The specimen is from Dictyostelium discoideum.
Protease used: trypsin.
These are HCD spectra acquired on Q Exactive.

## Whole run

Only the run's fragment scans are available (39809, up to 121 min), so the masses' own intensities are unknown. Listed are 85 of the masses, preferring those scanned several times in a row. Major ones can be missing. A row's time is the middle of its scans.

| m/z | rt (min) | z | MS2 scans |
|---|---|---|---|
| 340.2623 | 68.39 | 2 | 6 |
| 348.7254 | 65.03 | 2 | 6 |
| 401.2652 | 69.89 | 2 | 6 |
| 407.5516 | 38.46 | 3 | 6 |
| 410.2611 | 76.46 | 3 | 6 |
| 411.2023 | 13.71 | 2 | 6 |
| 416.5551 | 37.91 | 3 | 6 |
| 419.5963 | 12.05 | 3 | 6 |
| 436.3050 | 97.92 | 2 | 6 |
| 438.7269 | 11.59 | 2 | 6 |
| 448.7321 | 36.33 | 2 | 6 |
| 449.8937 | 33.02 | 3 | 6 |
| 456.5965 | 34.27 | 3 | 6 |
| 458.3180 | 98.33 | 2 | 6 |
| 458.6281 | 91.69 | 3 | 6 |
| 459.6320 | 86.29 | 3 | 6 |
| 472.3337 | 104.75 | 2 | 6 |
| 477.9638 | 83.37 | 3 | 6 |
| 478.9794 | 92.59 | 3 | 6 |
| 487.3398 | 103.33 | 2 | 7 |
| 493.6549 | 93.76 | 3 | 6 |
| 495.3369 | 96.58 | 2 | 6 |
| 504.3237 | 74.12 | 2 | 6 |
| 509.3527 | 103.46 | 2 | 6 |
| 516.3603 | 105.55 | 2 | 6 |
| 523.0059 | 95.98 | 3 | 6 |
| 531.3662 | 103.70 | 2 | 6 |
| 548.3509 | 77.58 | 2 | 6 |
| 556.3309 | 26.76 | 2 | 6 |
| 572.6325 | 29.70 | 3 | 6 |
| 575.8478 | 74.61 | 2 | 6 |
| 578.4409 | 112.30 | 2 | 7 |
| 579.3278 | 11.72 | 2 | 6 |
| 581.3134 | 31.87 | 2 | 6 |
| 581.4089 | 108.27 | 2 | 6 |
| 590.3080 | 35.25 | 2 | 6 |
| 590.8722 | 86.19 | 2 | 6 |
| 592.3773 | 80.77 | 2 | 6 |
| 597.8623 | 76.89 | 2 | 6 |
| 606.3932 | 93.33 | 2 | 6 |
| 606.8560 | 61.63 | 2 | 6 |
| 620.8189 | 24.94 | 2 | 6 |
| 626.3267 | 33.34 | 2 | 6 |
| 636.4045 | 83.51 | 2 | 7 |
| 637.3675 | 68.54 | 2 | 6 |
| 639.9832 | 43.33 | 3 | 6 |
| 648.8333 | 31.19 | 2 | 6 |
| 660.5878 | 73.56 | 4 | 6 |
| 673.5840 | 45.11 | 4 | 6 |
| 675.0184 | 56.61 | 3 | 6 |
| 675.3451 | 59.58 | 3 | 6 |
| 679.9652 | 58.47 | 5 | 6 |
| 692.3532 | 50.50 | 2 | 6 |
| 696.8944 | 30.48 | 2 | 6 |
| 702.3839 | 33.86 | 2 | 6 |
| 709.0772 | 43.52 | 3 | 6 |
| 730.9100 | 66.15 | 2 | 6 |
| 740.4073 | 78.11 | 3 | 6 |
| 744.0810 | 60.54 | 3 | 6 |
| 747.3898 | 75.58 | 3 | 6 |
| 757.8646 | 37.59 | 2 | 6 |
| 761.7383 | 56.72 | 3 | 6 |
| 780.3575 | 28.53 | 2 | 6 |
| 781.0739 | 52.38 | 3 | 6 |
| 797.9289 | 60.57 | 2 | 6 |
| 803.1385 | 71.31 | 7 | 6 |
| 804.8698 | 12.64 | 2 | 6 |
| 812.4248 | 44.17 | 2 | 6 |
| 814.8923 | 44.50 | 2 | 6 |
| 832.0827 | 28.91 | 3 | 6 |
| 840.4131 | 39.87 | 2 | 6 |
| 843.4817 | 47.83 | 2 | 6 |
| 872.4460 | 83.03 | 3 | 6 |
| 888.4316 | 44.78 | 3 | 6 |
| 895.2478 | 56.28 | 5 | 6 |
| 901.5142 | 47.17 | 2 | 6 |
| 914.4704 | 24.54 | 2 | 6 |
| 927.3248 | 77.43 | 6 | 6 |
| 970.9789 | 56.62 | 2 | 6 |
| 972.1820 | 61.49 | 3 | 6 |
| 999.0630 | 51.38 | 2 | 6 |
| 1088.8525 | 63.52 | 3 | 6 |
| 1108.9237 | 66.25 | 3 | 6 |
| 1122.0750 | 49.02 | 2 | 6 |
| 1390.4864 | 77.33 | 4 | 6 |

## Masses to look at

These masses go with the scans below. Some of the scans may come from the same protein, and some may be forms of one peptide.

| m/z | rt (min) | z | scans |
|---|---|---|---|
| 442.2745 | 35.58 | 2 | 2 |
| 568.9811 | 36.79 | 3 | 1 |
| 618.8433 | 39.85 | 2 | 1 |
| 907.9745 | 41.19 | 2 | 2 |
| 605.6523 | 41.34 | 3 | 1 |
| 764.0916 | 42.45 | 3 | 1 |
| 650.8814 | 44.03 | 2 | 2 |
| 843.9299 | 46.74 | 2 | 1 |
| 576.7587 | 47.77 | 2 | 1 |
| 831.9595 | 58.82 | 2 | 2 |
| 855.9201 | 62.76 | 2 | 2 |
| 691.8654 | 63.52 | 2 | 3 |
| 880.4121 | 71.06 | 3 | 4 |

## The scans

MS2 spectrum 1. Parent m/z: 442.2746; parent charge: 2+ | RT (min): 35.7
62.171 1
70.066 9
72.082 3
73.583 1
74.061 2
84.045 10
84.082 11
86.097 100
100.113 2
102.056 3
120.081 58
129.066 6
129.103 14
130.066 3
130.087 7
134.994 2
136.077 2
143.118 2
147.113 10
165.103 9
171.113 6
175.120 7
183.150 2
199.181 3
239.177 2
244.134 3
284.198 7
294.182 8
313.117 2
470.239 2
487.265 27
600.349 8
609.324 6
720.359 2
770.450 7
Matched peaks:
ion	m/z
y1	175.120
y4	487.265
y4²⁺	244.134
y5	600.349
y7	770.450
b2	171.113
b3	284.198
y4-NH3	470.239
a2	143.118
P immonium	70.066
T immonium	74.061
L/I immonium	86.097
Proposed peptides: {"LGILPNTR": 0.98}
Protein: Tryptophan 2,3-dioxygenase (tdo, Q55DB4)

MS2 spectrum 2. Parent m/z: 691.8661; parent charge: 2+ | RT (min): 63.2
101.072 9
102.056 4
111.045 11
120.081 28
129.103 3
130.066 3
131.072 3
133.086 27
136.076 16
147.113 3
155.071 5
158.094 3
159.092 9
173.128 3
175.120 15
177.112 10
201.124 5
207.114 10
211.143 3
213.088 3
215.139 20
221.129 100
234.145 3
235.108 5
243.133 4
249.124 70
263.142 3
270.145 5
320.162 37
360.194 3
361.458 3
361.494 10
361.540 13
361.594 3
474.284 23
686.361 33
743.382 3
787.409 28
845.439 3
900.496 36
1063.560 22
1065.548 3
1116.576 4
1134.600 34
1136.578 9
Matched peaks:
ion	m/z
y1	175.120
y3	474.284
y5	686.361
y6	787.409
y7	900.496
y8	1063.560
y9	1134.600
b2	249.124
b3	320.162
y1-NH3	158.094
a2	221.129
internal AY-CO	207.114
internal PD	213.088
internal LT	215.139
internal AY	235.108
F immonium	120.081
Y immonium	136.076
W immonium	159.092
Proposed peptides: {"TFAYLTPDLWR": 0.99}
Protein: Small ribosomal subunit protein uS5 (rps2, P27685)

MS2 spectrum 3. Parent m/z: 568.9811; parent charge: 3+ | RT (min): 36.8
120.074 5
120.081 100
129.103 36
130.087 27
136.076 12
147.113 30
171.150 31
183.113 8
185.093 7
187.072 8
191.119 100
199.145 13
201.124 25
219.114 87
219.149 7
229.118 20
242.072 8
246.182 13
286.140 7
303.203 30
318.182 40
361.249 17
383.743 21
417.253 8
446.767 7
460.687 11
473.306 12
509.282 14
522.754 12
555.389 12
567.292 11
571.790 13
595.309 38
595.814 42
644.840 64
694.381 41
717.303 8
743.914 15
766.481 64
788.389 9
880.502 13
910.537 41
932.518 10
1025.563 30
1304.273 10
Matched peaks:
ion	m/z
y1	147.113
y2	246.182
y3	303.203
y5	473.306
y9	880.502
y10²⁺	509.282
y12²⁺	595.309
y13²⁺	644.840
y14²⁺	694.381
y15²⁺	743.914
b2	219.114
b3	318.182
b4	417.253
y1-H2O	129.103
y1-NH3	130.087
a2	191.119
internal VV-CO	171.150
internal VV	199.145
F immonium	120.081
y12²⁺ iso1	595.814
Proposed peptides: {"AFVVVGDHNGHVGLGVK": 0.99}
Protein: Small ribosomal subunit protein uS5 (rps2, P27685)

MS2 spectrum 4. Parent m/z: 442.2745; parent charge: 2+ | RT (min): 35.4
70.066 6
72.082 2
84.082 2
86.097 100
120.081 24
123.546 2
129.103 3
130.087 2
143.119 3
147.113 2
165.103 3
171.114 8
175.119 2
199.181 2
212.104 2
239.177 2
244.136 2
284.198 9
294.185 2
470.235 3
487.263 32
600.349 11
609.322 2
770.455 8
Same precursor as scan 1 and at about the same time. The peaks in common include that scan's b2, b3, y1, y4, y4²⁺, y5 and y7.
Matched peaks:
ion	m/z
y1	175.119
y4	487.263
y4²⁺	244.136
y5	600.349
y7	770.455
b2	171.114
b3	284.198
y4-NH3	470.235
a2	143.119
internal PN	212.104
P immonium	70.066
L/I immonium	86.097
Proposed peptides: {"LGILPNTR": 0.99}
Protein: Tryptophan 2,3-dioxygenase (tdo, Q55DB4)

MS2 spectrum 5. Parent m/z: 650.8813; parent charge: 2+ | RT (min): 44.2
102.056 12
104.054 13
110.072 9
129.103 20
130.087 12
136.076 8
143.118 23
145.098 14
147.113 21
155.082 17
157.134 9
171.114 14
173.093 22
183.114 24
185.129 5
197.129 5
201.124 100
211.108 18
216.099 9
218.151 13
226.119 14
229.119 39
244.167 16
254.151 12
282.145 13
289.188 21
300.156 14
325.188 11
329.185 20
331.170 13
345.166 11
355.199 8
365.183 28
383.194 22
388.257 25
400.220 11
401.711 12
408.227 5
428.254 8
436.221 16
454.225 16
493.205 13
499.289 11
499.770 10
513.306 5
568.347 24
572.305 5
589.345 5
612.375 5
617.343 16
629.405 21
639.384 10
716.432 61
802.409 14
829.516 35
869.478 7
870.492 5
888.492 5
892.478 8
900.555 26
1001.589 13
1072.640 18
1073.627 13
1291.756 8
Matched peaks:
ion	m/z
y1	147.113
y2	218.151
y3	289.188
y4	388.257
y7	629.405
y8	716.432
y9	829.516
y10	900.555
y12	1072.640
b2	229.119
b3	300.156
y1-H2O	129.103
y1-NH3	130.087
y7-NH3	612.375
b2-H2O	211.108
b3-H2O	282.145
b4-H2O	383.194
a1	102.056
a2	201.124
internal VA-CO	143.118
internal AT-CO	145.098
internal AT-H2O	155.082
internal AI-CO	157.134
internal VA	171.114
internal AT	173.093
internal AI	185.129
internal SGA	216.099
internal AISG	329.185
Proposed peptides: {"EVATAISGAIVAAK": 0.99}
Protein: Small ribosomal subunit protein uS5 (rps2, P27685)

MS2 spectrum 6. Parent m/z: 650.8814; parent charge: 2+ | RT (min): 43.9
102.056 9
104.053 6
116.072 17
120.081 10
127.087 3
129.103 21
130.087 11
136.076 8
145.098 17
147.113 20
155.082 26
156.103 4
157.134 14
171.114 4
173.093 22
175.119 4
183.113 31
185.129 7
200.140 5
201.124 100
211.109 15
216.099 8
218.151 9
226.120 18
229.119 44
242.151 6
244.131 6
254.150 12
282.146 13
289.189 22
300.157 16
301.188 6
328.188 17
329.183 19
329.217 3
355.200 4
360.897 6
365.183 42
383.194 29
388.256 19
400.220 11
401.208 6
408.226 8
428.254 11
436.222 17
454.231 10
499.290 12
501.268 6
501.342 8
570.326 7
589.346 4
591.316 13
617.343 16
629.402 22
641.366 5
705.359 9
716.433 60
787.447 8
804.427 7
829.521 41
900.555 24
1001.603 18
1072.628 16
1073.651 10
The same precursor as scan 5 and at about the same time. Recurring here: scan 5's y1, y2, y3, y4, y7, y8, y9 and y10.
Matched peaks:
ion	m/z
y1	147.113
y2	218.151
y3	289.189
y4	388.256
y5	501.342
y7	629.402
y8	716.433
y9	829.521
y10	900.555
y11	1001.603
b2	229.119
b3	300.157
b4	401.208
y1-H2O	129.103
y1-NH3	130.087
y2-H2O	200.140
b2-H2O	211.109
b3-H2O	282.146
b4-H2O	383.194
b5-H2O	454.231
a1	102.056
a2	201.124
internal AT-CO	145.098
internal AT-H2O	155.082
internal AI-CO	157.134
internal VA	171.114
internal AT	173.093
internal AI	185.129
internal SGA	216.099
internal ATA-H2O	226.120
internal GAI	242.151
internal ATA	244.131
internal AISG	329.183
Proposed peptides: {"EVATAISGAIVAAK": 0.99}
Protein: Small ribosomal subunit protein uS5 (rps2, P27685)

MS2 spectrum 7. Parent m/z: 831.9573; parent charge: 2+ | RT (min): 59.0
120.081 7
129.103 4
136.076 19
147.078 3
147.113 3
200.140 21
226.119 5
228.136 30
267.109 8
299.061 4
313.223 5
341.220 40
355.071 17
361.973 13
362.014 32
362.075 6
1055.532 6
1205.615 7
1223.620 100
Matched peaks:
ion	m/z
y9	1055.532
y11	1223.620
b2	228.136
b3	341.220
y11-H2O	1205.615
a2	200.140
a3	313.223
F immonium	120.081
Proposed peptides: {"NLLVPASGFQSVQFR": 0.90}
Protein: Tryptophan 2,3-dioxygenase (tdo, Q55DB4)

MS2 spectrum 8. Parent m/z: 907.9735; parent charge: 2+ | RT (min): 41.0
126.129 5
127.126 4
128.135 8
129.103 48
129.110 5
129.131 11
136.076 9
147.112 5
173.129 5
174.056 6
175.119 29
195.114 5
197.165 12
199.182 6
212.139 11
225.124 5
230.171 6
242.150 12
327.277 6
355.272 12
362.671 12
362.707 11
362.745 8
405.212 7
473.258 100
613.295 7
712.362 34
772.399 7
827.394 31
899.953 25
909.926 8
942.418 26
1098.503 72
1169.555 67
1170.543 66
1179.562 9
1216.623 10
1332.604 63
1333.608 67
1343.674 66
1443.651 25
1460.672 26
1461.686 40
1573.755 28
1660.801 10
Matched peaks:
ion	m/z
y1	175.119
y5	613.295
y6	712.362
y7	827.394
y8	942.418
y10	1098.503
y11	1169.555
y12	1332.604
y13	1460.672
y14	1573.755
b3	355.272
y13-NH3	1443.651
a3	327.277
internal LQ	242.150
internal LQY	405.212
Y immonium	136.076
y12 iso1	1333.608
y13 iso1	1461.686
Proposed peptides: {"KLLQYAGVDDVYTSSR": 0.99}
Protein: Small ribosomal subunit protein uS5 (rps2, P27685)

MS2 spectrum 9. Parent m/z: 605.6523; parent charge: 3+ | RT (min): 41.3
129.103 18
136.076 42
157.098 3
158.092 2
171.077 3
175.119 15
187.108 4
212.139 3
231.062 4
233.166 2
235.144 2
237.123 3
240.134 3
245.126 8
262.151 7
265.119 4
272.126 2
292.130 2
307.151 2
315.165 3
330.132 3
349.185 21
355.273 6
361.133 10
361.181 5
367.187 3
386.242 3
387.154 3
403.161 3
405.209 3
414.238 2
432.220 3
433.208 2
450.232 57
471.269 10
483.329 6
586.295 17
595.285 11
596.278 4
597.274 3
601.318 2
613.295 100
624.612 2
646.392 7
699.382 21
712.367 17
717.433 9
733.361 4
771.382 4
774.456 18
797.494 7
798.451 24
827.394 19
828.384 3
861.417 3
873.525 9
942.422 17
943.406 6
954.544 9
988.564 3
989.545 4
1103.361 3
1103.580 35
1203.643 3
Same neutral mass as scan 8, in a different charge state and at about the same time. Shared peaks include scan 8's b3, y1, y5, y6, y7 and y8.
Matched peaks:
ion	m/z
y1	175.119
y2	262.151
y3	349.185
y4	450.232
y5	613.295
y5²⁺	307.151
y6	712.367
y7	827.394
y8	942.422
b3	355.273
b4	483.329
b5	646.392
b6	717.433
b7	774.456
b8	873.525
b10	1103.580
y1-NH3	158.092
y2-NH3	245.126
y4-H2O	432.220
y4-NH3	433.208
y5-H2O	595.285
b4-H2O²⁺	233.166
internal GV-CO	129.103
internal GV	157.098
internal DD	231.062
internal YT-CO	237.123
internal YT	265.119
internal GVD	272.126
internal QY	292.130
internal VDD	330.132
internal GVDD	387.154
Y immonium	136.076
Proposed peptides: {"KLLQYAGVDDVYTSSR": 0.99}
Protein: Small ribosomal subunit protein uS5 (rps2, P27685)

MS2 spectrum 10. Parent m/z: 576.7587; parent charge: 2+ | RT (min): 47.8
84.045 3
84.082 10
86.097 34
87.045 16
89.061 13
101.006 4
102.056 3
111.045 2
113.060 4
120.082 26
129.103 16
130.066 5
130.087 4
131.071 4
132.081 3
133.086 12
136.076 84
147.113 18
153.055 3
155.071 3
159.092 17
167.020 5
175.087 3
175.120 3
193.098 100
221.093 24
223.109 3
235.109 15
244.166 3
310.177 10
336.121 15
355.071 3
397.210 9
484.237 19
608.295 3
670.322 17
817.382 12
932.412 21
Matched peaks:
ion	m/z
y1	147.113
y2	310.177
y3	397.210
y4	484.237
y5	670.322
y7	932.412
b2	221.093
b3	336.121
y1-H2O	129.103
y1-NH3	130.087
a2	193.098
K-NH3 immonium	84.082
F immonium	120.082
Y immonium	136.076
W immonium	159.092
Proposed peptides: {"GYDFWSSYK": 0.99}
Protein: Tryptophan 2,3-dioxygenase (tdo, Q55DB4)

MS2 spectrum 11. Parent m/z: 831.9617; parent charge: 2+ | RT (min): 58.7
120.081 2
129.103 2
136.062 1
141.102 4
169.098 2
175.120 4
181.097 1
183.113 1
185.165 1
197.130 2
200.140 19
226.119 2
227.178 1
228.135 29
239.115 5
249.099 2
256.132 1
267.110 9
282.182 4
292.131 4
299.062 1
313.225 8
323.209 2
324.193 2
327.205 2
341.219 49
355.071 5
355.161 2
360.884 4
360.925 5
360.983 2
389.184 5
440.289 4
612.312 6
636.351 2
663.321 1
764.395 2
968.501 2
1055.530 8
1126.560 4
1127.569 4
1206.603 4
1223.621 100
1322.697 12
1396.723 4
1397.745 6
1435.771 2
Same precursor as scan 7 and at about the same time. The peaks in common include that scan's b2, b3, y9 and y11.
Matched peaks:
ion	m/z
y1	175.120
y5	636.351
y8	968.501
y9	1055.530
y10	1126.560
y11	1223.621
y11²⁺	612.312
y12	1322.697
y13	1435.771
b2	228.135
b3	341.219
b4	440.289
y11-NH3	1206.603
b3-H2O	323.209
b3-NH3	324.193
a2	200.140
a3	313.225
internal PA-CO	141.102
internal PA	169.098
internal VP	197.130
internal LL	227.178
internal PAS	256.132
internal SGF	292.131
F immonium	120.081
y10 iso1	1127.569
Proposed peptides: {"NLLVPASGFQSVQFR": 0.99}
Protein: Tryptophan 2,3-dioxygenase (tdo, Q55DB4)

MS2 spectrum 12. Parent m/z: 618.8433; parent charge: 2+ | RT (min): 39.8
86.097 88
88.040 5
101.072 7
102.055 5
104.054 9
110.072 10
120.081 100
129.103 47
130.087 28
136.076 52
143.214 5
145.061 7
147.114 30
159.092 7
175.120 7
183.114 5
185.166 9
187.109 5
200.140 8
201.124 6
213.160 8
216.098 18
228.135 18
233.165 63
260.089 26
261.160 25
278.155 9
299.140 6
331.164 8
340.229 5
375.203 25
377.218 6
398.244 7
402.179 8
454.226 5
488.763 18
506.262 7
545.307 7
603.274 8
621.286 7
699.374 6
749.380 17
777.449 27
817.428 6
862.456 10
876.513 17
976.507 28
Matched peaks:
ion	m/z
y1	147.114
y2	278.155
y3	377.218
y4	506.262
y5	621.286
y6	749.380
y7	862.456
y8	976.507
y8²⁺	488.763
y9²⁺	545.307
b2	261.160
b3	375.203
y1-H2O	129.103
y1-NH3	130.087
y5-H2O	603.274
a2	233.165
internal LN-CO	200.140
internal LN	228.135
L/I immonium	86.097
D immonium	88.040
E immonium	102.055
M immonium	104.054
F immonium	120.081
Proposed peptides: {"FLNLKDEVMK": 0.99}
Protein: Small ribosomal subunit protein uS5 (rps2, P27685)

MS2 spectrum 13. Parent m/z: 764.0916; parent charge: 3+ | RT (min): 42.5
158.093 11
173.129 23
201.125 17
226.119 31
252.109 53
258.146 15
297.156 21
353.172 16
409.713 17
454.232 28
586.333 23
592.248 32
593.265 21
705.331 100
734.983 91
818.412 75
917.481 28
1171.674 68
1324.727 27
Matched peaks:
ion	m/z
y11	1171.674
y11²⁺	586.333
b2	252.109
b6	592.248
b7	705.331
b7²⁺	353.172
b8	818.412
b8²⁺	409.713
b9	917.481
internal VT-CO	173.129
internal VT	201.125
internal PQ	226.119
internal AVS	258.146
internal PQA	297.156
internal PDGAI	454.232
Proposed peptides: {"HNPDGAILVTTPQAVSISDVKK": 0.90}
Protein: Cytosolic Fe-S cluster assembly factor NUBP2 homolog (nubp2, Q76NZ7)

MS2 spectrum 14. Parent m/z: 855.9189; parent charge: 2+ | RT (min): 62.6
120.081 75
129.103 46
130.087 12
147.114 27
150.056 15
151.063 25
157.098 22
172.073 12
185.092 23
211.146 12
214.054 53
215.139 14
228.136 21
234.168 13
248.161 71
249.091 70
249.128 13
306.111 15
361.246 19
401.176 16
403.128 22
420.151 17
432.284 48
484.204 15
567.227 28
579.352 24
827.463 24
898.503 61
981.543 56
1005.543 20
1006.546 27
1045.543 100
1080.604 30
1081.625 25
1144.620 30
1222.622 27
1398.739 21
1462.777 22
Matched peaks:
ion	m/z
y1	147.114
y2	248.161
y3	361.246
y4	432.284
y5	579.352
y7	827.463
y8	898.503
y9	1045.543
y10	1144.620
b2	249.091
b3	306.111
b5	567.227
y1-H2O	129.103
y1-NH3	130.087
y9-CH4SO	981.543
y13-CH4SO	1398.739
b2-CH4SO	185.092
b4-NH3	403.128
internal GN	172.073
internal IT	215.139
F immonium	120.081
Proposed peptides: {"TM[Oxidation]GNFVM[Oxidation]ATFFAITK": 0.99}
Protein: Small ribosomal subunit protein uS5 (rps2, P27685)

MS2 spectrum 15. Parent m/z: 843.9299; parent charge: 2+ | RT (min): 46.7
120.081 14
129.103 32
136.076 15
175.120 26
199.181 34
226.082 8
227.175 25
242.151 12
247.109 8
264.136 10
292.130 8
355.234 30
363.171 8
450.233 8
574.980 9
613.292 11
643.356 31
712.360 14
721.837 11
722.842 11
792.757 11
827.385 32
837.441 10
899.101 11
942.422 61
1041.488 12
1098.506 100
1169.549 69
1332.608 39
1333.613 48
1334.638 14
Relative to scan 8, the neutral mass is about 128.09 Da lighter. The peaks in common include that scan's y1, y5, y6, y7, y8, y10, y11 and y12.
Matched peaks:
ion	m/z
y1	175.120
y4	450.233
y5	613.292
y6	712.360
y7	827.385
y8	942.422
y9	1041.488
y10	1098.506
y11	1169.549
y12	1332.608
b2	227.175
b3	355.234
y13-H2O²⁺	721.837
a2	199.181
internal LQ	242.151
internal QY-CO	264.136
internal QY	292.130
Y immonium	136.076
y12 iso1	1333.613
Proposed peptides: {"LLQYAGVDDVYTSSR": 0.99}
Protein: Small ribosomal subunit protein uS5 (rps2, P27685)

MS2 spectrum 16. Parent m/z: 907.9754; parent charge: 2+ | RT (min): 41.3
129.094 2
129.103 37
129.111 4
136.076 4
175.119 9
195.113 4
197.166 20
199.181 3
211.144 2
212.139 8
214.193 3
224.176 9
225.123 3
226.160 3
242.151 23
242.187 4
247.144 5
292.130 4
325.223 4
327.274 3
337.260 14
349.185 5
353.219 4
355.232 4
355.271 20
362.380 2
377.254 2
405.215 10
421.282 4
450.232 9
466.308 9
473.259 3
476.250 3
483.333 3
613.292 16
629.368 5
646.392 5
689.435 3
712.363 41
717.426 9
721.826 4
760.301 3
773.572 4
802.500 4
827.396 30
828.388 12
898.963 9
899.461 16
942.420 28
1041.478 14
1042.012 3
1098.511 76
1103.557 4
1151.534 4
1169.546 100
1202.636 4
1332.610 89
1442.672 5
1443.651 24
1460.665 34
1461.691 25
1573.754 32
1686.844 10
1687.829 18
Same neutral mass as scan 9, at another charge and at about the same time. Shared peaks include that scan's b6, y1, y3, y4, y5, y6, y7 and y8.
Matched peaks:
ion	m/z
y1	175.119
y3	349.185
y4	450.232
y5	613.292
y6	712.363
y7	827.396
y8	942.420
y9	1041.478
y10	1098.511
y11	1169.546
y12	1332.610
y13	1460.665
y14	1573.754
y15	1686.844
b2	242.187
b3	355.271
b4	483.333
b5	646.392
b6	717.426
b11	1202.636
y11-H2O	1151.534
y13-H2O	1442.672
y13-NH3	1443.651
y13-H2O²⁺	721.826
b2-H2O	224.176
b3-H2O	337.260
b4-NH3	466.308
b5-NH3	629.368
a2	214.193
a3	327.274
a6	689.435
precursor-H2O²⁺	898.963
precursor-NH3²⁺	899.461
internal LQ	242.151
internal QY	292.130
internal LLQ	355.232
internal LQY	405.215
internal LQYA	476.250
Y immonium	136.076
Proposed peptides: {"KLLQYAGVDDVYTSSR": 0.99}
Protein: Small ribosomal subunit protein uS5 (rps2, P27685)

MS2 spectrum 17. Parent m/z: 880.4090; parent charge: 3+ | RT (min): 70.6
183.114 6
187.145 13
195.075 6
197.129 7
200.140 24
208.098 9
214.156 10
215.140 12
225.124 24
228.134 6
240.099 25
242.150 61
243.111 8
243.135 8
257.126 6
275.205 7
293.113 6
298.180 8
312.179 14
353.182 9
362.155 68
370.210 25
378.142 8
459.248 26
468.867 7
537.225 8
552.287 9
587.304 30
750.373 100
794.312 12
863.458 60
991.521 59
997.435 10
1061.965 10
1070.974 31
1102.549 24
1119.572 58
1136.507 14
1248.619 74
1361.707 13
Matched peaks: -
Proposed peptides: unknown

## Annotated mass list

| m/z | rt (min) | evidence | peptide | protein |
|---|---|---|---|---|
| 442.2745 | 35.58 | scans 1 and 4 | LGILPNTR | tdo |
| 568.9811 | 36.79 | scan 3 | AFVVVGDHNGHVGLGVK | rps2 |
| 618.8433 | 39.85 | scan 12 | FLNLKDEVMK | rps2 |
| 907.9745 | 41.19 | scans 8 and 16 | KLLQYAGVDDVYTSSR | rps2 |
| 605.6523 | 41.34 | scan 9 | KLLQYAGVDDVYTSSR | rps2 |
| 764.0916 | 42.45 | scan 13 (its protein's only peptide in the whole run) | HNPDGAILVTTPQAVSISDVKK | nubp2 (rests on one peptide) |
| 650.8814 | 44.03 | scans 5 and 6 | EVATAISGAIVAAK | rps2 |
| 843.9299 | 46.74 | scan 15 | LLQYAGVDDVYTSSR | rps2 |
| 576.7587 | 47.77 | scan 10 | GYDFWSSYK | tdo |
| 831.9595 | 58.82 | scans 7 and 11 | NLLVPASGFQSVQFR | tdo |
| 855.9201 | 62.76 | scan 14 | TM[Oxidation]GNFVM[Oxidation]ATFFAITK | rps2 |
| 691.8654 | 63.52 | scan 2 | TFAYLTPDLWR | rps2 |
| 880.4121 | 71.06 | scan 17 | no label | - |

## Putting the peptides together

- Scans 1, 4, 7, 10 and 11: 3 peptides of Tryptophan 2,3-dioxygenase (tdo, Q55DB4). These scans cover residues 147-161, 167-174 and 221-229 of its 400 residues.
- Scans 2, 3, 5, 6, 8, 9, 12, 14, 15 and 16: 7 peptides of Small ribosomal subunit protein uS5 (rps2, P27685). These scans cover residues 86-95, 113-129, 133-146, 199-214 and 219-244 of its 265 residues.